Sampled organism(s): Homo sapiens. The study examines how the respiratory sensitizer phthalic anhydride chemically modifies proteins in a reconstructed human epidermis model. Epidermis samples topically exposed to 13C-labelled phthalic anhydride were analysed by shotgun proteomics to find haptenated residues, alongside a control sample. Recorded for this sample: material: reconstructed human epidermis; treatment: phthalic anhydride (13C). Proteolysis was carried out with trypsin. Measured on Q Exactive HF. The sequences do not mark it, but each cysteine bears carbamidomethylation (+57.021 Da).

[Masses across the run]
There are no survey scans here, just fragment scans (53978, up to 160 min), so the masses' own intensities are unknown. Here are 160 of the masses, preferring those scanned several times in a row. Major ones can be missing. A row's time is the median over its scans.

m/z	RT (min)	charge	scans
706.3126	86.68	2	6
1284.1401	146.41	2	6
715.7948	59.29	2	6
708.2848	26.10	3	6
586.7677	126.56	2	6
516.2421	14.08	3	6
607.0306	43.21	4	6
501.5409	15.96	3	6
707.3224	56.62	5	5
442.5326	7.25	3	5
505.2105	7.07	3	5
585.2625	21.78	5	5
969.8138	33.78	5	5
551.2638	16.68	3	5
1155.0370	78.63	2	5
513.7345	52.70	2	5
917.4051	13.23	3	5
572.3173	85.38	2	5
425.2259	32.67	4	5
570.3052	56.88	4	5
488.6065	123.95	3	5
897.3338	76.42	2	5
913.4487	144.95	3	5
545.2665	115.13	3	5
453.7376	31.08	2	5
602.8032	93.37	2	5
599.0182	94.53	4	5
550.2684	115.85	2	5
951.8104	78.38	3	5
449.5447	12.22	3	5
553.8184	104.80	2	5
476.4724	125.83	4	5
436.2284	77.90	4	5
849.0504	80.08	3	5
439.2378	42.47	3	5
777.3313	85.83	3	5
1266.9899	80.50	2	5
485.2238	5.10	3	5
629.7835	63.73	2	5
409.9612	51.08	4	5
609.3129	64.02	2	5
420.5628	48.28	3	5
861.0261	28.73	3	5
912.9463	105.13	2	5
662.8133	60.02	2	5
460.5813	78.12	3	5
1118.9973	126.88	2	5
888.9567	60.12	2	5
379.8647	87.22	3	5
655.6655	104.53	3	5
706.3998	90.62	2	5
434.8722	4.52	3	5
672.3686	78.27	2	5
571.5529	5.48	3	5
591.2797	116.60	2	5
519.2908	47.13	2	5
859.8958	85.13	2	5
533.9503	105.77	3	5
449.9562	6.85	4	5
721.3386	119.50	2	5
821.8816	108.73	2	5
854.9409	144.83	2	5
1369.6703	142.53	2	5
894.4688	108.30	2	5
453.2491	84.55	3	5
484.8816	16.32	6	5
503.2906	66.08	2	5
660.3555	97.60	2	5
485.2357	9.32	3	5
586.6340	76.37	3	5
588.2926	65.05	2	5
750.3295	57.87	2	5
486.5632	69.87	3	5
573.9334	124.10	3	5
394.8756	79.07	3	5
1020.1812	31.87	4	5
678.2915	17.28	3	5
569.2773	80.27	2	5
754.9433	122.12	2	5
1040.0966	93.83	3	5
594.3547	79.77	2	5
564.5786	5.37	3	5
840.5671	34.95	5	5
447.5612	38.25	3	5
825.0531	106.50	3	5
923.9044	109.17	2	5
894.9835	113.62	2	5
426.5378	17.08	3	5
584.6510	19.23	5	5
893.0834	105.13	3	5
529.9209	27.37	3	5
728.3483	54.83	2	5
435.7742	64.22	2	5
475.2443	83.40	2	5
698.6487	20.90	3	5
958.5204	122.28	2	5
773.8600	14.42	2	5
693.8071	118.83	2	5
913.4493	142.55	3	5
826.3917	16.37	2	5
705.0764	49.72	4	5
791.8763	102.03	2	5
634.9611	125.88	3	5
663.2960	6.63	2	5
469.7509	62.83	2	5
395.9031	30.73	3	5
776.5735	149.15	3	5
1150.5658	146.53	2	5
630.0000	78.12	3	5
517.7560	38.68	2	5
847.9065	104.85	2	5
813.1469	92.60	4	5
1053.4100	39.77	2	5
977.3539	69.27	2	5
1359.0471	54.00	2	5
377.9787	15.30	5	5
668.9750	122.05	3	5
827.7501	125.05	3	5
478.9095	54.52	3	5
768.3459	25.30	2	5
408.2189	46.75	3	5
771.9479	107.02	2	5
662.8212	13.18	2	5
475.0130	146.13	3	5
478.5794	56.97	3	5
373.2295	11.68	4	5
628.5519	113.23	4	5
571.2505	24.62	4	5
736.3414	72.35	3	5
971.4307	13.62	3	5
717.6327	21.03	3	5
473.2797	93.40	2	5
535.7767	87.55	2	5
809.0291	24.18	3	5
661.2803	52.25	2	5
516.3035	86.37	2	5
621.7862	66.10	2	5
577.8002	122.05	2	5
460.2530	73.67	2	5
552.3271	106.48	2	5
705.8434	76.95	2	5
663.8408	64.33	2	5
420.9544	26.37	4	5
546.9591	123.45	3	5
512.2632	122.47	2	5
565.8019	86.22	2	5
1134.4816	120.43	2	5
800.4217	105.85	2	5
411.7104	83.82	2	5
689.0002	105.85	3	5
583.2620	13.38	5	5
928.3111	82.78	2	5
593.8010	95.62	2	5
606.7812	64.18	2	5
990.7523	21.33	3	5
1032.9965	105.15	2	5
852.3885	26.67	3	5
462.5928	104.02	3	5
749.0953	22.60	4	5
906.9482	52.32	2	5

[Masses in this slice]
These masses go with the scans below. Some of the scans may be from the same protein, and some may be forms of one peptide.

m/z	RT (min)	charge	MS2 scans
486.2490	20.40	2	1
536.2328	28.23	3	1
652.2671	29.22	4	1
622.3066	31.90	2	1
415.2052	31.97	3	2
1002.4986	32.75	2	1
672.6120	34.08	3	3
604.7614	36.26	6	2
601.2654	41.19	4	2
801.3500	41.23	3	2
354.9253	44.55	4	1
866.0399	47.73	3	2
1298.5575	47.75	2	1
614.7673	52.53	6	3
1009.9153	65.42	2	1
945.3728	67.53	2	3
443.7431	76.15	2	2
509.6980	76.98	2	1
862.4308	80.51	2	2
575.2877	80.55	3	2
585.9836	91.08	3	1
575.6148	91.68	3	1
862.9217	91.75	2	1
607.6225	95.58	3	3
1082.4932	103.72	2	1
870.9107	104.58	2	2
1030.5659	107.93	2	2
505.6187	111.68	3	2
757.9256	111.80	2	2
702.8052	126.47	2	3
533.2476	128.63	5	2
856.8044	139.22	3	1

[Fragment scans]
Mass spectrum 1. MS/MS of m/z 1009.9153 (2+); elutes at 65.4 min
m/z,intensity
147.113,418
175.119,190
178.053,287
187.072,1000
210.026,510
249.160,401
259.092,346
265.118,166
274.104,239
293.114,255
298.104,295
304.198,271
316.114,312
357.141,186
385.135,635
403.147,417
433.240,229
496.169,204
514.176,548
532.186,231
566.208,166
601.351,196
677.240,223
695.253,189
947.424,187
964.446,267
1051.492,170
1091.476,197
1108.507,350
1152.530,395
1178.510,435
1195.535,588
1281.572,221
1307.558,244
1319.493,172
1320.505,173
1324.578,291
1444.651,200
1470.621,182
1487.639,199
Candidate sequences:
1) ESGEEYESGSGSNSWER[+0.9840]K | 0.90
Peak annotations:
* 147.113 = y1
* 187.072 = int(GE)
* 259.092 = int(EE)
* 265.118 = int(EY-CO)
* 274.104 = b3
* 293.114 = int(EY)
* 298.104 = int(GEE-H2O)
* 304.198 = y2
* 316.114 = int(GEE)
* 385.135 = b4-H2O
* 403.147 = b4
* 433.240 = y3
* 514.176 = b5-H2O
* 532.186 = b5
* 677.240 = b6-H2O
* 695.253 = b6
* 947.424 = y8-NH3
* 964.446 = y8
* 1091.476 = y10-NH3
* 1108.507 = y10
* 1178.510 = y11-NH3
* 1195.535 = y11
* 1307.558 = y12-NH3
* 1324.578 = y12
* 1470.621 = y13-NH3
* 1487.639 = y13

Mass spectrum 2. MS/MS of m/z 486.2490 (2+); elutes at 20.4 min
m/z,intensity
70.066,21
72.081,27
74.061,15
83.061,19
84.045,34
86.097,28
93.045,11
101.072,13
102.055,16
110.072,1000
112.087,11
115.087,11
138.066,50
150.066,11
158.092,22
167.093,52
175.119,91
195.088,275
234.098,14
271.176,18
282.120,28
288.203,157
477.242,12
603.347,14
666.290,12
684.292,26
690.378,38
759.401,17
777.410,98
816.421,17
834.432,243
Candidate sequences:
1) HGSSSVELR | 0.99
Peak annotations:
* 72.081 = V immonium
* 84.045 = E-H2O immonium
* 86.097 = L/I immonium
* 102.055 = E immonium
* 110.072 = H immonium
* 112.087 = R-NH3 immonium
* 158.092 = y1-NH3
* 167.093 = a2
* 175.119 = y1
* 195.088 = b2
* 271.176 = y2-NH3
* 282.120 = b3
* 288.203 = y2
* 477.242 = parent-H2O²⁺
* 603.347 = y5
* 666.290 = b7-H2O
* 684.292 = b7
* 690.378 = y6
* 759.401 = y7-H2O
* 777.410 = y7
* 816.421 = y8-H2O
* 834.432 = y8

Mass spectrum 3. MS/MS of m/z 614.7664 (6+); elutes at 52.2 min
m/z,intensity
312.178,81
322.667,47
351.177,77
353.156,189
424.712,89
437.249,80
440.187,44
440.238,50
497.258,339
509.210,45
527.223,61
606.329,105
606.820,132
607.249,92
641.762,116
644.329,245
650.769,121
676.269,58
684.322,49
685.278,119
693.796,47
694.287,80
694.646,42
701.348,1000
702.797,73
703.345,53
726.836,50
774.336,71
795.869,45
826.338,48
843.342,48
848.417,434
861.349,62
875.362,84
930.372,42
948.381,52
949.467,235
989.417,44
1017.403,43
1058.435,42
Candidate sequences:
1) SHQSSYGQHGSGSSQSSGYGQHGSSSGQTFGFGQHR | 0.90
Peak annotations:
* 312.178 = y2
* 322.667 = y5²⁺
* 351.177 = y6²⁺
* 353.156 = b3
* 424.712 = y7²⁺
* 440.187 = b4
* 440.238 = y3
* 497.258 = y4
* 509.210 = b5-H2O
* 527.223 = b5
* 607.249 = b12²⁺
* 641.762 = b13-H2O²⁺
* 644.329 = y5
* 650.769 = b13²⁺
* 684.322 = y6-NH3
* 685.278 = b14-H2O²⁺
* 694.287 = b14²⁺
* 694.646 = y20³⁺
* 701.348 = y6
* 726.836 = y14²⁺
* 848.417 = y7
* 875.362 = b8
* 949.467 = y8

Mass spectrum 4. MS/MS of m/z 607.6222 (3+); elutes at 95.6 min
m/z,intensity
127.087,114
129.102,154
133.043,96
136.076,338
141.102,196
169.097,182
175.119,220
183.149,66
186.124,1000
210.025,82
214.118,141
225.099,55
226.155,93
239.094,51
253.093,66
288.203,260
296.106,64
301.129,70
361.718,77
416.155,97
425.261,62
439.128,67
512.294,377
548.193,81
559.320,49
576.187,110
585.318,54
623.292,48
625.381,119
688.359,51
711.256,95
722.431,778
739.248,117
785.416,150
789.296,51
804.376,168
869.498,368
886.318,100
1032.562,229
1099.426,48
Candidate sequences:
1) NVCYDHYFPISHIR | 0.99
Peak annotations:
* 133.043 = C(cam) immonium
* 136.076 = Y immonium
* 175.119 = y1
* 186.124 = a2
* 214.118 = b2
* 225.099 = int(SH)
* 253.093 = int(DH)
* 288.203 = y2
* 301.129 = int(HY)
* 361.718 = y6²⁺
* 416.155 = int(YDH)
* 425.261 = y3
* 439.128 = int(CYD)
* 512.294 = y4
* 576.187 = int(CYDH)
* 585.318 = y9²⁺
* 625.381 = y5
* 722.431 = y6
* 789.296 = b6
* 804.376 = y12²⁺
* 869.498 = y7
* 1032.562 = y8
* 1099.426 = b8

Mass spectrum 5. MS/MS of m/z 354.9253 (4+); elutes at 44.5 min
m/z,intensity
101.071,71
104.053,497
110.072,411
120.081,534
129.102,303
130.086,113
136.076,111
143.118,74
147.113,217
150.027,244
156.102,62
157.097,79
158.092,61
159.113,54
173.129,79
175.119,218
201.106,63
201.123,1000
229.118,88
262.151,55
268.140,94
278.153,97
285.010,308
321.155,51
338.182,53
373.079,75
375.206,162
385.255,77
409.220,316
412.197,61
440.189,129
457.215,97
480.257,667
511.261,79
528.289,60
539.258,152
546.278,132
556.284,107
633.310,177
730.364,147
Candidate sequences:
1) QRN[+0.9840]GVMPSHFSR | 0.85
Peak annotations:
* 101.071 = a1
* 104.053 = M immonium
* 110.072 = H immonium
* 120.081 = F immonium
* 129.102 = int(GV-CO)
* 157.097 = int(GV)
* 158.092 = y1-NH3
* 175.119 = y1
* 262.151 = y2
* 268.140 = b2-NH3
* 409.220 = y3
* 440.189 = b4-NH3
* 457.215 = b4
* 528.289 = a5
* 539.258 = b5-NH3
* 546.278 = y4
* 556.284 = b5
* 633.310 = y5
* 730.364 = y6

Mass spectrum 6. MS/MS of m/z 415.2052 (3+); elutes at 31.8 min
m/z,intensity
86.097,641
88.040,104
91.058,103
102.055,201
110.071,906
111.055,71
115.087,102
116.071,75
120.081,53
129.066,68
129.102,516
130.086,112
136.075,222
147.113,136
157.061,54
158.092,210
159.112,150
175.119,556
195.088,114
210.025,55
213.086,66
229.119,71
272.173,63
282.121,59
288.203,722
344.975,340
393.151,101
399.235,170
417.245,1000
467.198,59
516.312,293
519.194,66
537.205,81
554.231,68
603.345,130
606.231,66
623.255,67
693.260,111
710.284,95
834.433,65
Relative to scan 2, this peptide measures about 272.11 Da heavier. Recurring here: scan 2's y1, y2, y5 and y8. Shifted by that mass: that scan's b2 to 467.198 (b4 here), b3 to 554.231 (b5 here).
Candidate sequences:
1) DR[+0.9840]HGSSSVELR | 0.90
Peak annotations:
* 86.097 = L/I immonium
* 88.040 = a1
* 102.055 = E immonium
* 110.071 = H immonium
* 158.092 = y1-NH3
* 175.119 = y1
* 195.088 = int(HG)
* 229.119 = int(VE)
* 282.121 = int(HGS)
* 288.203 = y2
* 393.151 = b3-NH3
* 399.235 = y3-H2O
* 417.245 = y3
* 467.198 = b4
* 516.312 = y4
* 537.205 = b5-NH3
* 554.231 = b5
* 603.345 = y5
* 623.255 = b6-H2O
* 710.284 = b7-H2O
* 834.433 = y8

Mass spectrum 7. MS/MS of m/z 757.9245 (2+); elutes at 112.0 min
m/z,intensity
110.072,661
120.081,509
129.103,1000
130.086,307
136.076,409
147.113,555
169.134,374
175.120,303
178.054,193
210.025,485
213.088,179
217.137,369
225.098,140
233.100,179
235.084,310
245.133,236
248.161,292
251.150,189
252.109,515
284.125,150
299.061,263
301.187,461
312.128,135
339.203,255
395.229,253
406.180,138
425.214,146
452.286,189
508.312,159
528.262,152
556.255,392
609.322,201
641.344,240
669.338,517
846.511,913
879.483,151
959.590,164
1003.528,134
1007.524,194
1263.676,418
Candidate sequences:
1) LMSSHLPIQIFTK | 0.99
Peak annotations:
* 110.072 = H immonium
* 120.081 = F immonium
* 129.103 = y1-H2O
* 130.086 = y1-NH3
* 147.113 = y1
* 217.137 = a2
* 225.098 = int(SH)
* 245.133 = b2
* 248.161 = y2
* 251.150 = int(HL)
* 312.128 = int(SSH)
* 339.203 = int(PIQ)
* 395.229 = y3
* 425.214 = int(SSHL)
* 452.286 = int(LPIQ)
* 508.312 = y4
* 528.262 = a5
* 556.255 = b5
* 641.344 = a6
* 669.338 = b6
* 846.511 = y7
* 879.483 = b8
* 959.590 = y8
* 1007.524 = b9

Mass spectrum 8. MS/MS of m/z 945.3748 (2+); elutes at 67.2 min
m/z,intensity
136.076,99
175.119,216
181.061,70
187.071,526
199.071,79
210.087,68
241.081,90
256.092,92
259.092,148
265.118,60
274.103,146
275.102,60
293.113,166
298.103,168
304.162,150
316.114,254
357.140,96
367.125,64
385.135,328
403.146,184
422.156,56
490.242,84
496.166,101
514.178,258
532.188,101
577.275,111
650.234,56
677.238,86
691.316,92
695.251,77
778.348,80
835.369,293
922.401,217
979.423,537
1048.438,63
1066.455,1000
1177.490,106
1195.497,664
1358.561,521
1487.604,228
Against scan 1, the neutral mass is about 129.08 Da lighter. Recurring here: that scan's b3, b4, b5 and b6. Moved by the same mass: that scan's y2 to 175.119 (y1 here), y3 to 304.162 (y2 here), y8 to 835.369 (y7 here), y10 to 979.423 (y9 here), y11 to 1066.455 (y10 here).
Candidate sequences:
1) ESGEEYESGSGSNSWER | 0.99
Peak annotations:
* 136.076 = Y immonium
* 175.119 = y1
* 187.071 = int(GE)
* 199.071 = b2-H2O
* 241.081 = int(EE-H2O)
* 256.092 = b3-H2O
* 259.092 = int(EE)
* 265.118 = int(EY-CO)
* 274.103 = b3
* 275.102 = int(EY-H2O)
* 293.113 = int(EY)
* 298.103 = int(GEE-H2O)
* 304.162 = y2
* 316.114 = int(GEE)
* 385.135 = b4-H2O
* 403.146 = b4
* 422.156 = int(EEY)
* 490.242 = y3
* 514.178 = b5-H2O
* 532.188 = b5
* 577.275 = y4
* 677.238 = b6-H2O
* 691.316 = y5
* 695.251 = b6
* 778.348 = y6
* 835.369 = y7
* 922.401 = y8
* 979.423 = y9
* 1048.438 = y10-H2O
* 1066.455 = y10
* 1177.490 = y11-H2O
* 1195.497 = y11
* 1358.561 = y12
* 1487.604 = y13

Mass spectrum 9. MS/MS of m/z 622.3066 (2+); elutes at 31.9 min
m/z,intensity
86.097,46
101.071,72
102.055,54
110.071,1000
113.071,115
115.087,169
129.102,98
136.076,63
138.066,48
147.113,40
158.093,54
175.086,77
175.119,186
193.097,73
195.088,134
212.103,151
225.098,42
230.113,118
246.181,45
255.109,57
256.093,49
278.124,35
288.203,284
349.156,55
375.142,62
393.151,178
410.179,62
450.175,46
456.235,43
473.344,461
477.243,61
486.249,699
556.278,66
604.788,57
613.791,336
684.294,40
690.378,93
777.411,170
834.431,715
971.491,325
Same neutral mass as scan 6, in a different charge state and at about the same time. Shared peaks include scan 6's y1, y2 and y8.
Candidate sequences:
1) DR[+0.9840]HGSSSVELR | 0.90
Peak annotations:
* 86.097 = L/I immonium
* 102.055 = E immonium
* 110.071 = H immonium
* 158.093 = y1-NH3
* 175.119 = y1
* 195.088 = int(HG)
* 255.109 = b2-H2O
* 256.093 = b2-NH3
* 288.203 = y2
* 393.151 = b3-NH3
* 410.179 = b3
* 450.175 = b4-NH3
* 477.243 = y9-H2O²⁺
* 486.249 = y9²⁺
* 556.278 = y10-NH3²⁺
* 613.791 = parent-NH3²⁺
* 690.378 = y6
* 777.411 = y7
* 834.431 = y8
* 971.491 = y9

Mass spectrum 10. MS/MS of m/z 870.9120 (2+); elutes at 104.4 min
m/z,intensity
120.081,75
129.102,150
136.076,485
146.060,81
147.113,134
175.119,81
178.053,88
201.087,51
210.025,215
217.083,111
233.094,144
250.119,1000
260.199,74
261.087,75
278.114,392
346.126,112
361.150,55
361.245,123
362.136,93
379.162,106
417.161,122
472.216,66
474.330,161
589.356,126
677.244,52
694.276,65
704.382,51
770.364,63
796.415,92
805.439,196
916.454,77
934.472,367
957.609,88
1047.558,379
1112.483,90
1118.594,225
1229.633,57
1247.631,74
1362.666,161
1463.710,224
Candidate sequences:
1) NYTDEAIETDDLTIK | 0.99
Peak annotations:
* 129.102 = y1-H2O
* 136.076 = Y immonium
* 147.113 = y1
* 201.087 = int(EA)
* 217.083 = int(TD)
* 250.119 = a2
* 260.199 = y2
* 261.087 = b2-NH3
* 278.114 = b2
* 346.126 = int(TDE)
* 361.150 = b3-H2O
* 361.245 = y3
* 362.136 = b3-NH3
* 379.162 = b3
* 417.161 = int(TDEA)
* 474.330 = y4
* 589.356 = y5
* 677.244 = b6-NH3
* 704.382 = y6
* 916.454 = y8-H2O
* 934.472 = y8
* 1047.558 = y9
* 1118.594 = y10
* 1229.633 = y11-H2O
* 1247.631 = y11
* 1362.666 = y12
* 1463.710 = y13

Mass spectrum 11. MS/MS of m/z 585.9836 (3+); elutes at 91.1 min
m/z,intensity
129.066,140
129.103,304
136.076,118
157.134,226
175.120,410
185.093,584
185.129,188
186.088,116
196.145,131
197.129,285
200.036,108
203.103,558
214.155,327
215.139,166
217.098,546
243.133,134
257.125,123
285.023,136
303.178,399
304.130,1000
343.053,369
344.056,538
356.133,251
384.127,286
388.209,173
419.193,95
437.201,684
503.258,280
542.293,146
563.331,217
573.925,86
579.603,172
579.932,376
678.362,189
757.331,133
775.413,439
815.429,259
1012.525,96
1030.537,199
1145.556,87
Candidate sequences:
1) IAGQLKDPGTPDQFLR | 0.90
Peak annotations:
* 157.134 = a2
* 175.120 = y1
* 185.129 = b2
* 214.155 = a3
* 257.125 = int(AGQ)
* 388.209 = y6²⁺
* 563.331 = y4
* 678.362 = y5
* 775.413 = y6
* 1012.525 = y9-H2O
* 1030.537 = y9
* 1145.556 = y10

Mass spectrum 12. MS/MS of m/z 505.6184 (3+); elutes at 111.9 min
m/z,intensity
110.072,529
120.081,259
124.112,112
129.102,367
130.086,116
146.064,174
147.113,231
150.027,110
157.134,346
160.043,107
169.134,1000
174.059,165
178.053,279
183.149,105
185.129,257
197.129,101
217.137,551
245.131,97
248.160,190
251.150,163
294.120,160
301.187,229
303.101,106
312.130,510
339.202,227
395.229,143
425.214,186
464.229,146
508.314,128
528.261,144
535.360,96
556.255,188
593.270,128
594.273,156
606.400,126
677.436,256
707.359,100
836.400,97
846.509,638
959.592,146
The same neutral mass as scan 7, at another charge and at about the same time. Recurring here: that scan's b2, b5, y1, y2, y3, y4, y7 and y8.
Candidate sequences:
1) LMSSHLPIQIFTK | 0.99
Peak annotations:
* 110.072 = H immonium
* 120.081 = F immonium
* 129.102 = y1-H2O
* 130.086 = y1-NH3
* 147.113 = y1
* 217.137 = a2
* 245.131 = b2
* 248.160 = y2
* 294.120 = int(SSH-H2O)
* 312.130 = int(SSH)
* 339.202 = int(PIQ)
* 395.229 = y3
* 425.214 = int(SSHL)
* 508.314 = y4
* 528.261 = a5
* 556.255 = b5
* 846.509 = y7
* 959.592 = y8

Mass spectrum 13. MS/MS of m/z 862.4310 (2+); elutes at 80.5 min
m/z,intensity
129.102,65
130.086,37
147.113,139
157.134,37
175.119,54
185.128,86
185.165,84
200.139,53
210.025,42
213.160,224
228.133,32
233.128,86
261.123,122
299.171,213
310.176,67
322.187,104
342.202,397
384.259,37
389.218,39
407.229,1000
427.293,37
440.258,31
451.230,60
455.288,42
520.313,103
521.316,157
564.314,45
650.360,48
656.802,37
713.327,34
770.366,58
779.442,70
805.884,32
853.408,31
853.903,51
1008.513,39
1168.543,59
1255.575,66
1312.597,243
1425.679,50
Candidate sequences:
1) IANLGSCNDSKLEFR | 0.90
Peak annotations:
* 157.134 = a2
* 175.119 = y1
* 185.128 = b2
* 299.171 = b3
* 322.187 = y2
* 451.230 = y3
* 564.314 = y4
* 656.802 = y11²⁺
* 770.366 = y13²⁺
* 779.442 = y6
* 805.884 = y14²⁺
* 1008.513 = y8
* 1168.543 = y9
* 1255.575 = y10
* 1312.597 = y11
* 1425.679 = y12

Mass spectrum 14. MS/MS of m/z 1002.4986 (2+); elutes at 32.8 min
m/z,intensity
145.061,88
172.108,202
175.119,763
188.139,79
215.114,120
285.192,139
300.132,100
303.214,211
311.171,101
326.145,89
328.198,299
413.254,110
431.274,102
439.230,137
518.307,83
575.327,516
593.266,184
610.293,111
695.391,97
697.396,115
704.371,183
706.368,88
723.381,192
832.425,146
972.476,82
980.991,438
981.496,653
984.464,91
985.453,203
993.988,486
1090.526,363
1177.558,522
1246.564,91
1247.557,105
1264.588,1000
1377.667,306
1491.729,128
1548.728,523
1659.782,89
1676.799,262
Candidate sequences:
1) LGRQ[+0.9840]GNLSSSGNQEGSQKR | 0.85
Peak annotations:
* 145.061 = int(SG)
* 175.119 = y1
* 300.132 = int(GNQ)
* 303.214 = y2
* 431.274 = y3
* 439.230 = b4-NH3
* 518.307 = y4
* 575.327 = y5
* 610.293 = b6-NH3
* 704.371 = y6
* 723.381 = b7-NH3
* 832.425 = y7
* 993.988 = parent-NH3²⁺
* 1090.526 = y10
* 1177.558 = y11
* 1247.557 = y12-NH3
* 1264.588 = y12
* 1377.667 = y13
* 1491.729 = y14
* 1548.728 = y15
* 1659.782 = y16-H2O

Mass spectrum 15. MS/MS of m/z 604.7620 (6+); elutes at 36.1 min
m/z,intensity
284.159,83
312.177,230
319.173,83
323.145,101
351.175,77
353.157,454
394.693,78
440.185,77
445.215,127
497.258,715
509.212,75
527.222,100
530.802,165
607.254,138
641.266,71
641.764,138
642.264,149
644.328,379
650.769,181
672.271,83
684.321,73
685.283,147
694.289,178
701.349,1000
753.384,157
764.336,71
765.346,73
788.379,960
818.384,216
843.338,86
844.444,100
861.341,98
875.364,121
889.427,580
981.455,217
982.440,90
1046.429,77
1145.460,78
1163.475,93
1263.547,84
Candidate sequences:
1) SHQSSYGQHGSGSSQSSGYGQHGSSSGQTSGFGQHR | 0.90
Peak annotations:
* 312.177 = y2
* 323.145 = int(GQH)
* 351.175 = y6²⁺
* 353.157 = b3
* 394.693 = y7²⁺
* 440.185 = b4
* 445.215 = y8²⁺
* 497.258 = y4
* 509.212 = b5-H2O
* 527.222 = b5
* 607.254 = b12²⁺
* 641.764 = b13-H2O²⁺
* 642.264 = b13-NH3²⁺
* 644.328 = y5
* 650.769 = b13²⁺
* 672.271 = b6-H2O
* 684.321 = y6-NH3
* 685.283 = b14-H2O²⁺
* 694.289 = b14²⁺
* 701.349 = y6
* 765.346 = y15²⁺
* 788.379 = y7
* 875.364 = b8
* 889.427 = y8

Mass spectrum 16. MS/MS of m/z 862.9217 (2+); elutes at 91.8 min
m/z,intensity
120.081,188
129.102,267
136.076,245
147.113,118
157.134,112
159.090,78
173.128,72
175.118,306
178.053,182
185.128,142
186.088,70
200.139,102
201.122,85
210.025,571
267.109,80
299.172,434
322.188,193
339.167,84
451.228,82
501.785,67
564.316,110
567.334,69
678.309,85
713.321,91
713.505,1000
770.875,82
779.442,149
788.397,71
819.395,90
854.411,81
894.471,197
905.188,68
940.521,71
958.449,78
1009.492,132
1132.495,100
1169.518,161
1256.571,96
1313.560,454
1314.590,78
Relative to scan 13, this peptide measures about 0.98 Da heavier. The peaks in common include scan 13's b2, b3, y1, y2, y3, y4 and y6. Shifted by that mass: scan 13's y8 to 1009.492, y9 to 1169.518, y10 to 1256.571, y11 to 1313.560.
Candidate sequences:
1) IANLGSCN[+0.9840]DSKLEFR | 0.99
Peak annotations:
* 120.081 = F immonium
* 157.134 = a2
* 175.118 = y1
* 185.128 = b2
* 186.088 = int(AN)
* 299.172 = b3
* 322.188 = y2
* 451.228 = y3
* 564.316 = y4
* 779.442 = y6
* 854.411 = parent-NH3²⁺
* 894.471 = y7
* 1009.492 = y8
* 1169.518 = y9
* 1256.571 = y10
* 1313.560 = y11

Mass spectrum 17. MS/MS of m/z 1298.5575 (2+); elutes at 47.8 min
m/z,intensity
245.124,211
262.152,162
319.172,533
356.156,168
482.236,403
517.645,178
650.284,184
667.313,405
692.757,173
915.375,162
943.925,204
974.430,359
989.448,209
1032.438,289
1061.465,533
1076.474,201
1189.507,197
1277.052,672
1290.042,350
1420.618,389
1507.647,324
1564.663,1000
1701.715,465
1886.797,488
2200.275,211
Candidate sequences:
1) SRQ[+0.9840]SSYGQHGSGSSQSSGYGQYGSR | 0.70
2) SRQSSYGQ[+0.9840]HGSGSSQSSGYGQYGSR | 0.15
Peak annotations for the leading candidate:
* 245.124 = y2-NH3
* 262.152 = y2
* 319.172 = y3
* 356.156 = b3-NH3
* 482.236 = y4
* 650.284 = y6-NH3
* 667.313 = y6
* 974.430 = y9
* 1032.438 = b9
* 1061.465 = y10
* 1189.507 = y11
* 1290.042 = parent-NH3²⁺
* 1420.618 = y14
* 1507.647 = y15
* 1564.663 = y16
* 1701.715 = y17
* 1886.797 = y19

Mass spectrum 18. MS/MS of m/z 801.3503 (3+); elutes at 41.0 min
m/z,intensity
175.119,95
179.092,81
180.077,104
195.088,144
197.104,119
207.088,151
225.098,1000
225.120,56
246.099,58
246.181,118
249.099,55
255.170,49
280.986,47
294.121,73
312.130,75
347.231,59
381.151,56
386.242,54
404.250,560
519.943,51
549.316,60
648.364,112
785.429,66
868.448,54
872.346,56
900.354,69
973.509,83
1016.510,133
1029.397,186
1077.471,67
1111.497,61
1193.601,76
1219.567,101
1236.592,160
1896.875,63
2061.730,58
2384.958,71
Candidate sequences:
1) HSSWSEGEEHGYSSGHSR[+0.9840]GTVK | 0.90
Peak annotations:
* 195.088 = int(HG)
* 197.104 = a2
* 207.088 = b2-H2O
* 225.098 = b2
* 246.181 = y2
* 294.121 = b3-H2O
* 312.130 = b3
* 347.231 = y3
* 386.242 = y4-H2O
* 404.250 = y4
* 648.364 = y6
* 785.429 = y7
* 900.354 = b8
* 1016.510 = y10
* 1029.397 = b9
* 1219.567 = y12-NH3
* 1236.592 = y12

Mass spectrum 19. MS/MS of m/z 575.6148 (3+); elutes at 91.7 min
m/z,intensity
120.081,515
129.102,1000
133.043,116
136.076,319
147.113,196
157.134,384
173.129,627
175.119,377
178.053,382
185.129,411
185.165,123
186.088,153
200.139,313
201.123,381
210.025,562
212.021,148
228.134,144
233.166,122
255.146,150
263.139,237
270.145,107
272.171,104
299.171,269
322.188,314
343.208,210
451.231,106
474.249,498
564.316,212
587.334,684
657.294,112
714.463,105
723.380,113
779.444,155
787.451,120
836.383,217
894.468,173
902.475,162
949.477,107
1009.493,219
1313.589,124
The same neutral mass as scan 16, at another charge and at about the same time. The peaks in common include that scan's y1, y2, y3, y4, y6, y7, y8 and y11.
Candidate sequences:
1) IANLGSCN[+0.9840]DSKLEFR | 0.99
Peak annotations:
* 120.081 = F immonium
* 133.043 = C(cam) immonium
* 157.134 = a2
* 175.119 = y1
* 185.129 = b2
* 299.171 = b3
* 322.188 = y2
* 451.231 = y3
* 564.316 = y4
* 657.294 = y11²⁺
* 779.444 = y6
* 894.468 = y7
* 1009.493 = y8
* 1313.589 = y11

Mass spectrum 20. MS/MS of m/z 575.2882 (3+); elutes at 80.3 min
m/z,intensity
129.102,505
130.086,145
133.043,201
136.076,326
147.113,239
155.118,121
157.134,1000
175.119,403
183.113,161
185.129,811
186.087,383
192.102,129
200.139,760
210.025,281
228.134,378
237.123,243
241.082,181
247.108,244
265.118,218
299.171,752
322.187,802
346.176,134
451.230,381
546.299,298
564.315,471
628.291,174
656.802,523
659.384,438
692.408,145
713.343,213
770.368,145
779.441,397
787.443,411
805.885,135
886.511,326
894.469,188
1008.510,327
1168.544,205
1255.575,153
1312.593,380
Same neutral mass as scan 13, in a different charge state and at about the same time. Shared peaks include scan 13's y6, y8, y9, y10, y11, y11²⁺, y13²⁺ and y14²⁺.
Candidate sequences:
1) IANLGSCNDSKLEFR | 0.99
Peak annotations:
* 133.043 = C(cam) immonium
* 157.134 = a2
* 175.119 = y1
* 185.129 = b2
* 186.087 = int(AN)
* 200.139 = int(NL-CO)
* 228.134 = int(NL)
* 299.171 = b3
* 322.187 = y2
* 451.230 = y3
* 546.299 = y4-H2O
* 564.315 = y4
* 628.291 = y10²⁺
* 656.802 = y11²⁺
* 692.408 = y5
* 713.343 = y12²⁺
* 770.368 = y13²⁺
* 779.441 = y6
* 805.885 = y14²⁺
* 894.469 = y7
* 1008.510 = y8
* 1168.544 = y9
* 1255.575 = y10
* 1312.593 = y11

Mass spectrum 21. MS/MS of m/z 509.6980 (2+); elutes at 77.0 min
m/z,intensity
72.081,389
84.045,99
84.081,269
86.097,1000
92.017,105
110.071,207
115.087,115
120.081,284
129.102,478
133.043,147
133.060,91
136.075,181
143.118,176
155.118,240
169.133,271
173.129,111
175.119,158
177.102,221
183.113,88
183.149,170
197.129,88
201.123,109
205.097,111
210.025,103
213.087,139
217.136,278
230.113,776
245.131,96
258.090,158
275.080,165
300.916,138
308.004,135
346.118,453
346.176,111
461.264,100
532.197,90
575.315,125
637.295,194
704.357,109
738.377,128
Candidate sequences:
1) CNAWPCPN | 0.98
Peak annotations:
* 133.043 = a1
* 133.060 = y1
* 213.087 = y2-NH3
* 230.113 = y2
* 275.080 = b2
* 346.118 = b3
* 532.197 = b4

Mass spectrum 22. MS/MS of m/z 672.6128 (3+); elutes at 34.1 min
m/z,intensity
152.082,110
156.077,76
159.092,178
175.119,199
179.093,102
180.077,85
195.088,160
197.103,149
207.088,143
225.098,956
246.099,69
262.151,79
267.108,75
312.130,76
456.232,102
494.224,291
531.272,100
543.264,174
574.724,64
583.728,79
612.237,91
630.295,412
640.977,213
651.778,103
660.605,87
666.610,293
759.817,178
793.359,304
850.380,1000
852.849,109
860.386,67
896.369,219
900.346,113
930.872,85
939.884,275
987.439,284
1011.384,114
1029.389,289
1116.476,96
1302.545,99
Relative to scan 18, this peptide measures about 386.21 Da lighter. The peaks in common include that scan's b2, b3, b8 and b9. Shifted by that mass: scan 18's y6 to 262.151 (y2 here), y10 to 630.295 (y6 here), y12 to 850.380 (y8 here).
Candidate sequences:
1) HSSWSEGEEHGYSSGHSR | 0.99
Peak annotations:
* 159.092 = W immonium
* 175.119 = y1
* 195.088 = int(HG)
* 197.103 = a2
* 207.088 = b2-H2O
* 225.098 = b2
* 262.151 = y2
* 267.108 = int(EH)
* 312.130 = b3
* 456.232 = y4
* 494.224 = y9²⁺
* 543.264 = y5
* 574.724 = b10-H2O²⁺
* 583.728 = b10²⁺
* 612.237 = b11²⁺
* 630.295 = y6
* 651.778 = y12²⁺
* 666.610 = parent-H2O³⁺
* 759.817 = y14²⁺
* 793.359 = y7
* 850.380 = y8
* 852.849 = y15²⁺
* 896.369 = y16²⁺
* 900.346 = b8
* 930.872 = y17-H2O²⁺
* 939.884 = y17²⁺
* 987.439 = y9
* 1011.384 = b9-H2O
* 1029.389 = b9
* 1116.476 = y10
* 1302.545 = y12

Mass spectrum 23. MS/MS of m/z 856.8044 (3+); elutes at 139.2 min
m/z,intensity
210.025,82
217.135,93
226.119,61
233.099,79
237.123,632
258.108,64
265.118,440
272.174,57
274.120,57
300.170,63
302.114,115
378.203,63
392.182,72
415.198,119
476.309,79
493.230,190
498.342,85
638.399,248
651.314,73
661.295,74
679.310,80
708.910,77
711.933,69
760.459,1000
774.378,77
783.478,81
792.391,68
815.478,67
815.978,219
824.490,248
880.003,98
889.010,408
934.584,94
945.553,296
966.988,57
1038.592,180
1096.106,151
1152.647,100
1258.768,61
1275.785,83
Candidate sequences:
1) TYLDWLEQPFPGAVPSLRPLLR | 0.99
Peak annotations:
* 226.119 = int(QP)
* 237.123 = a2
* 258.108 = int(EQ)
* 265.118 = b2
* 272.174 = int(WL-CO)
* 274.120 = int(DW-CO)
* 300.170 = int(WL)
* 302.114 = int(DW)
* 378.203 = b3
* 392.182 = int(YLD)
* 415.198 = int(LDW)
* 476.309 = y8²⁺
* 493.230 = b4
* 498.342 = y4
* 638.399 = y12²⁺
* 651.314 = a5
* 661.295 = b5-H2O
* 679.310 = b5
* 711.933 = y13²⁺
* 760.459 = y14²⁺
* 774.378 = b6-H2O
* 792.391 = b6
* 815.478 = y15-H2O²⁺
* 815.978 = y15-NH3²⁺
* 824.490 = y15²⁺
* 880.003 = y16-H2O²⁺
* 889.010 = y16²⁺
* 934.584 = y8-NH3
* 945.553 = y17²⁺
* 1038.592 = y18²⁺
* 1096.106 = y19²⁺
* 1152.647 = y20²⁺
* 1258.768 = y12-NH3
* 1275.785 = y12

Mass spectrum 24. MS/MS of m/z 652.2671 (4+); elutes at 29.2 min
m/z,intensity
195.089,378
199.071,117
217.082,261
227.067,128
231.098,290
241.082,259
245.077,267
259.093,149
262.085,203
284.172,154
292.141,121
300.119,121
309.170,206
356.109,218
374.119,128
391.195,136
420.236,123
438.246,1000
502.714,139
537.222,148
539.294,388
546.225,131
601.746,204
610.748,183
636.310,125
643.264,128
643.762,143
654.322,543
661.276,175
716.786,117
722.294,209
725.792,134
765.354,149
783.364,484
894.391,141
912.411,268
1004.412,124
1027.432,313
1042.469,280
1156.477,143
Candidate sequences:
1) GHR[+0.9840]HQEEESETEEDEEDTPGHK | 0.85
Peak annotations:
* 195.089 = b2
* 199.071 = int(ES-H2O)
* 217.082 = int(ES)
* 227.067 = int(ED-H2O)
* 231.098 = int(ET)
* 241.082 = int(EE-H2O)
* 245.077 = int(ED)
* 259.093 = int(EE)
* 284.172 = y2
* 292.141 = int(PGH)
* 356.109 = int(EED-H2O)
* 374.119 = int(EED)
* 420.236 = y4-H2O
* 438.246 = y4
* 502.714 = b8²⁺
* 537.222 = b9-H2O²⁺
* 539.294 = y5
* 546.225 = b9²⁺
* 601.746 = b10-H2O²⁺
* 610.748 = b10²⁺
* 636.310 = y6-H2O
* 643.264 = y11²⁺
* 643.762 = y11²⁺ iso1
* 654.322 = y6
* 661.276 = b11²⁺
* 716.786 = b12-H2O²⁺
* 725.792 = b12²⁺
* 765.354 = y7-H2O
* 783.364 = y7
* 894.391 = y8-H2O
* 912.411 = y8
* 1004.412 = b8
* 1027.432 = y9
* 1156.477 = y10

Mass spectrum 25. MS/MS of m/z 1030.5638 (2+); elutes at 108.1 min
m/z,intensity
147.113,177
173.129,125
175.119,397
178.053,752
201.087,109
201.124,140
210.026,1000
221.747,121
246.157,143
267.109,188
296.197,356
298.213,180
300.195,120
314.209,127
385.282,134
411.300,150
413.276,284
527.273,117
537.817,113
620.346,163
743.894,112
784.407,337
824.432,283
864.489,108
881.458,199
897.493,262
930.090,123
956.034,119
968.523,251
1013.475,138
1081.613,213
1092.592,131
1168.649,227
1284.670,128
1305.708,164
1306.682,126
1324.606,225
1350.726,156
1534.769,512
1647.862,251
Candidate sequences:
1) ISLVLGGDHSLAIGSISGHAR | 0.99
Peak annotations:
* 173.129 = a2
* 175.119 = y1
* 201.124 = b2
* 246.157 = y2
* 296.197 = b3-H2O
* 298.213 = int(LAI)
* 300.195 = int(SLV)
* 314.209 = b3
* 385.282 = a4
* 413.276 = b4
* 527.273 = y5
* 784.407 = y8
* 824.432 = y17²⁺
* 897.493 = y9
* 968.523 = y10
* 1081.613 = y11
* 1168.649 = y12
* 1305.708 = y13
* 1534.769 = y16
* 1647.862 = y17

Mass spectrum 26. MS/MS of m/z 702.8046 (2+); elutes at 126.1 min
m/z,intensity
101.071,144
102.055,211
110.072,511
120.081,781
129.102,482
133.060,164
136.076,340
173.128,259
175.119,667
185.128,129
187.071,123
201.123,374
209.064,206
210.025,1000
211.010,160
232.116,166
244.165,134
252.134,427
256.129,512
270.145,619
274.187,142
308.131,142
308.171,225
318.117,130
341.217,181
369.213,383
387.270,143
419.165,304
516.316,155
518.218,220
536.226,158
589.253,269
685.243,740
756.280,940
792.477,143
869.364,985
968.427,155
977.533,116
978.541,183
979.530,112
Candidate sequences: unidentified

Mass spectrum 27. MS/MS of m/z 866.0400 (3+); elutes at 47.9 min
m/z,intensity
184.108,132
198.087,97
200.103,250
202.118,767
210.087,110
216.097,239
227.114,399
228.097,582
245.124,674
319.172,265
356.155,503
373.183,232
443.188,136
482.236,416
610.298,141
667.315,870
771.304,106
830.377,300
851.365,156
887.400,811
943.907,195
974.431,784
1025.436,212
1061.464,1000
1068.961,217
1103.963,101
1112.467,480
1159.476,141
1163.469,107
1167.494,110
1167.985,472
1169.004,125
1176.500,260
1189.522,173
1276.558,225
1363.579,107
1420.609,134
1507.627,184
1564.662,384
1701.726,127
Candidate sequences:
1) SR[+0.9840]QSSYGQHGSGSSQSSGYGQYGSR | 0.90
Peak annotations:
* 198.087 = int(QS-H2O)
* 216.097 = int(QS)
* 227.114 = b2-H2O
* 228.097 = b2-NH3
* 245.124 = b2
* 319.172 = y3
* 356.155 = b3-NH3
* 373.183 = b3
* 443.188 = b4-NH3
* 482.236 = y4
* 610.298 = y5
* 667.315 = y6
* 830.377 = y7
* 851.365 = y17²⁺
* 887.400 = y8
* 943.907 = y19²⁺
* 974.431 = y9
* 1025.436 = y20²⁺
* 1061.464 = y10
* 1068.961 = y21²⁺
* 1103.963 = y22-NH3²⁺
* 1112.467 = y22²⁺
* 1159.476 = b11-NH3
* 1167.494 = y23-H2O²⁺
* 1167.985 = b23²⁺
* 1176.500 = b11
* 1189.522 = y11
* 1276.558 = y12
* 1363.579 = y13
* 1420.609 = y14
* 1507.627 = y15
* 1564.662 = y16
* 1701.726 = y17

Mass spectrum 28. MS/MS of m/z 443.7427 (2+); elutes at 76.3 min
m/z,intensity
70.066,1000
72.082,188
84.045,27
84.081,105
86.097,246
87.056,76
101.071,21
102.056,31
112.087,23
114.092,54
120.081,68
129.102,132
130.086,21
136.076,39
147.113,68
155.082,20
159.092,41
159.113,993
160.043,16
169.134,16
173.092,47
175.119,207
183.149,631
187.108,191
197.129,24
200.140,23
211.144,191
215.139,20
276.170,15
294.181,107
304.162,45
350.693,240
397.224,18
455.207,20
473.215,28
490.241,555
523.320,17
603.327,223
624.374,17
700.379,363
Candidate sequences:
1) SVPIWER | 0.99
Peak annotations:
* 70.066 = P immonium
* 72.082 = V immonium
* 84.045 = E-H2O immonium
* 86.097 = L/I immonium
* 102.056 = E immonium
* 112.087 = R-NH3 immonium
* 159.092 = W immonium
* 159.113 = a2
* 169.134 = int(VP-CO)
* 175.119 = y1
* 183.149 = int(PI-CO)
* 187.108 = b2
* 197.129 = int(VP)
* 211.144 = int(PI)
* 304.162 = y2
* 350.693 = y5²⁺
* 397.224 = int(PIW)
* 473.215 = y3-NH3
* 490.241 = y3
* 603.327 = y4
* 700.379 = y5

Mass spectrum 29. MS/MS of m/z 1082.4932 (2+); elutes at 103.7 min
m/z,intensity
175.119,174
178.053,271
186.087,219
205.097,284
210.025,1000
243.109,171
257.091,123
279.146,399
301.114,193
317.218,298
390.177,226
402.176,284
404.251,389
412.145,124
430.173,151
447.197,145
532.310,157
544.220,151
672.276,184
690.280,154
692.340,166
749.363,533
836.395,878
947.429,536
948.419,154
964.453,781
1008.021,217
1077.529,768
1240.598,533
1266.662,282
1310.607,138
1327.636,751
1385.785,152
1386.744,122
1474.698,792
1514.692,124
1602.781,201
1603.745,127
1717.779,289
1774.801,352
Candidate sequences:
1) FGGQGNQ[+0.9840]FSYIQSGCQSGIK | 0.50
2) FGGQGN[+0.9840]QFSYIQSGCQSGIK | 0.50
Peak annotations for the leading candidate:
* 186.087 = int(GQ)
* 205.097 = b2
* 243.109 = int(GGQ)
* 301.114 = int(GNQ[+0.9840])
* 317.218 = y3
* 390.177 = b4
* 404.251 = y4
* 430.173 = b5-NH3
* 447.197 = b5
* 532.310 = y5
* 544.220 = b6-NH3
* 672.276 = b7-H2O
* 690.280 = b7
* 692.340 = y6
* 749.363 = y7
* 836.395 = y8
* 947.429 = y9-NH3
* 964.453 = y9
* 1077.529 = y10
* 1240.598 = y11
* 1310.607 = y12-NH3
* 1327.636 = y12
* 1474.698 = y13
* 1603.745 = y14
* 1717.779 = y15
* 1774.801 = y16

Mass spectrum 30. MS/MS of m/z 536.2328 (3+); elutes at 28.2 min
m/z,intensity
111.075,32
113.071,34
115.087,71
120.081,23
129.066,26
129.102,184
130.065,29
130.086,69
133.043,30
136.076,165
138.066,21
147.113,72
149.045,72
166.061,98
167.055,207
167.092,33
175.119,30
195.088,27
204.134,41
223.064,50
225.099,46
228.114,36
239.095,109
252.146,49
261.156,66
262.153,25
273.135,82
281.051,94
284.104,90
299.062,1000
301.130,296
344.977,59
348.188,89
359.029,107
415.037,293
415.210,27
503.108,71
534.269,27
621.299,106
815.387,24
Candidate sequences:
1) YHRSSCGHSWSGGK selected as M+1 | 0.90
Peak annotations:
* 129.102 = y1-H2O
* 130.086 = y1-NH3
* 133.043 = C(cam) immonium
* 136.076 = Y immonium
* 147.113 = y1
* 204.134 = y2
* 261.156 = y3
* 273.135 = a2
* 301.130 = b2
* 348.188 = y4
* 534.269 = y5
* 621.299 = y6
* 815.387 = y8

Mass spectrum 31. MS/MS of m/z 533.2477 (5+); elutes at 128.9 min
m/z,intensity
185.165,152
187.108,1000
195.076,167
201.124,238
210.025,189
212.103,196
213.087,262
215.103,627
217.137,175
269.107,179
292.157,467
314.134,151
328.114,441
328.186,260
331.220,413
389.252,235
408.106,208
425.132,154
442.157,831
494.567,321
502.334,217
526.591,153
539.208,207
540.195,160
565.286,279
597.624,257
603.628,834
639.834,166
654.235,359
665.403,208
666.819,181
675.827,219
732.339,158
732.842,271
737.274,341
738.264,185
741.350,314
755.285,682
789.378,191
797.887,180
Candidate sequences:
1) NPDDPDTVDVIMHMLDRDHDRR | 0.90
2) PNDDPDTVDVIMHMLDRDHDRR | 0.10
Peak annotations for the leading candidate:
* 187.108 = int(VD-CO)
* 195.076 = b2-NH3
* 201.124 = int(TV)
* 212.103 = b2
* 213.087 = int(PD)
* 215.103 = int(VD)
* 269.107 = int(MH)
* 292.157 = y4²⁺
* 314.134 = int(PDT)
* 328.114 = int(PDD)
* 328.186 = int(DVI)
* 331.220 = y2
* 425.132 = b4-NH3
* 442.157 = b4
* 494.567 = y11³⁺
* 539.208 = b5
* 540.195 = int(PDDPD)
* 565.286 = y13³⁺
* 603.628 = y14³⁺
* 654.235 = b6
* 666.819 = y10-H2O²⁺
* 675.827 = y10²⁺
* 732.339 = y11-H2O²⁺
* 732.842 = y11-H2O²⁺ iso1
* 737.274 = b7-H2O
* 738.264 = b7-NH3
* 741.350 = y11²⁺
* 755.285 = b7
* 789.378 = y12-NH3²⁺
* 797.887 = y12²⁺

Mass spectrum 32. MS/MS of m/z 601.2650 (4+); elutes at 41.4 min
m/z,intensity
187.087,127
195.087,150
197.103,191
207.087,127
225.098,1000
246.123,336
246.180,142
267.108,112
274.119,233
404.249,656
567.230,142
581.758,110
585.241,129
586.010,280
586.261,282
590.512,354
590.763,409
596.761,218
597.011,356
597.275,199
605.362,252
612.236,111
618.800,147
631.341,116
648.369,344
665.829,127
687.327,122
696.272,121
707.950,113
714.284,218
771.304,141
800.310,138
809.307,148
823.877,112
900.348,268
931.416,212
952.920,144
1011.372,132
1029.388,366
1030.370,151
The same neutral mass as scan 18, at another charge and at about the same time. Recurring here: that scan's b2, b8, b9, y2, y4 and y6.
Candidate sequences:
1) HSSWSEGEEHGYSSGHSR[+0.9840]GTVK | 0.90
Peak annotations:
* 195.087 = int(HG)
* 197.103 = a2
* 207.087 = b2-H2O
* 225.098 = b2
* 246.123 = int(SW-CO)
* 246.180 = y2
* 267.108 = int(EH)
* 274.119 = int(SW)
* 404.249 = y4
* 567.230 = b5-H2O
* 585.241 = b5
* 596.761 = parent-H2O⁴⁺
* 597.011 = parent-NH3⁴⁺
* 612.236 = b11²⁺
* 618.800 = y12²⁺
* 631.341 = y6-NH3
* 648.369 = y6
* 687.327 = y13²⁺
* 696.272 = b6-H2O
* 714.284 = b6
* 771.304 = b7
* 800.310 = b15-H2O²⁺
* 809.307 = b15²⁺
* 900.348 = b8
* 952.920 = y18²⁺
* 1011.372 = b9-H2O
* 1029.388 = b9

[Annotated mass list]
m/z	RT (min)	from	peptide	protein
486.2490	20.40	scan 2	HGSSSVELR	FLG2
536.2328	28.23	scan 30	YHRSSCGHSWSGGK selected as M+1	FLG2
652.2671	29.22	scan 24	GHR[+0.9840]HQEEESETEEDEEDTPGHK	FLG2
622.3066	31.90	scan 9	DR[+0.9840]HGSSSVELR	FLG2
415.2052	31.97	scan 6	DR[+0.9840]HGSSSVELR	FLG2
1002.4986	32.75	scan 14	LGRQ[+0.9840]GNLSSSGNQEGSQKR	FLG2
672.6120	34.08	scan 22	HSSWSEGEEHGYSSGHSR	FLG2
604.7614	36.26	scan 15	SHQSSYGQHGSGSSQSSGYGQHGSSSGQTSGFGQHR	FLG2
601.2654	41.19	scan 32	HSSWSEGEEHGYSSGHSR[+0.9840]GTVK	FLG2
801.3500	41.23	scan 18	HSSWSEGEEHGYSSGHSR[+0.9840]GTVK	FLG2
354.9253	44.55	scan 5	QRN[+0.9840]GVMPSHFSR	RPS19
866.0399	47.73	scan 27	SR[+0.9840]QSSYGQHGSGSSQSSGYGQYGSR	FLG2
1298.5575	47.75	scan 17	SRQ[+0.9840]SSYGQHGSGSSQSSGYGQYGSR (uncertain)	FLG2
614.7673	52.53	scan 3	SHQSSYGQHGSGSSQSSGYGQHGSSSGQTFGFGQHR	FLG2
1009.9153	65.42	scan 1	ESGEEYESGSGSNSWER[+0.9840]K	FLG2
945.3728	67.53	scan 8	ESGEEYESGSGSNSWER	FLG2
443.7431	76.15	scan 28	SVPIWER	SULT2B1 (or a close relative)
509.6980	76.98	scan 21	CNAWPCPN	GJB2
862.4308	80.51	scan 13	IANLGSCNDSKLEFR	S100A14
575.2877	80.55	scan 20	IANLGSCNDSKLEFR	S100A14
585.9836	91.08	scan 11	IAGQLKDPGTPDQFLR	SULT2B1
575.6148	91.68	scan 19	IANLGSCN[+0.9840]DSKLEFR	S100A14
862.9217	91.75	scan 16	IANLGSCN[+0.9840]DSKLEFR	S100A14
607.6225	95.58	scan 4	NVCYDHYFPISHIR	GJB2
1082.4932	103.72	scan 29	FGGQGNQ[+0.9840]FSYIQSGCQSGIK (site uncertain)	FLG2
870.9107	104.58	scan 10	NYTDEAIETDDLTIK	PSMA7
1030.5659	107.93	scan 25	ISLVLGGDHSLAIGSISGHAR	ARG1
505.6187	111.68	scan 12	LMSSHLPIQIFTK	SULT2B1
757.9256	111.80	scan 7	LMSSHLPIQIFTK	SULT2B1
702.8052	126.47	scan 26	unlabelled	-
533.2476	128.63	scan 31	NPDDPDTVDVIMHMLDRDHDRR	FLG2
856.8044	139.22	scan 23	TYLDWLEQPFPGAVPSLRPLLR	MBOAT7

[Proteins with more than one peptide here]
- Scans 1, 2, 3, 6, 8, 9, 14, 15, 17, 18, 22, 24, 27, 29, 30, 31 and 32: 14 peptides of Filaggrin-2 (FLG2, Q5D862). These scans cover residues 47-68, 105-126, 131-152, 162-205, 218-235, 303-322, 538-562, 840-875 and 917-952 of its 2391 residues.
- Scans 4 and 21: 2 peptides of Gap junction beta-2 protein (GJB2, P29033). These scans cover residues 62-75 and 169-176 of its 226 residues.
- Scans 7, 11, 12 and 28: 3 peptides of Sulfotransferase 2B1 (SULT2B1, O00204). These scans cover residues 94-100, 121-133 and 162-177 of its 365 residues. 1 of the peptides could also come from a close relative.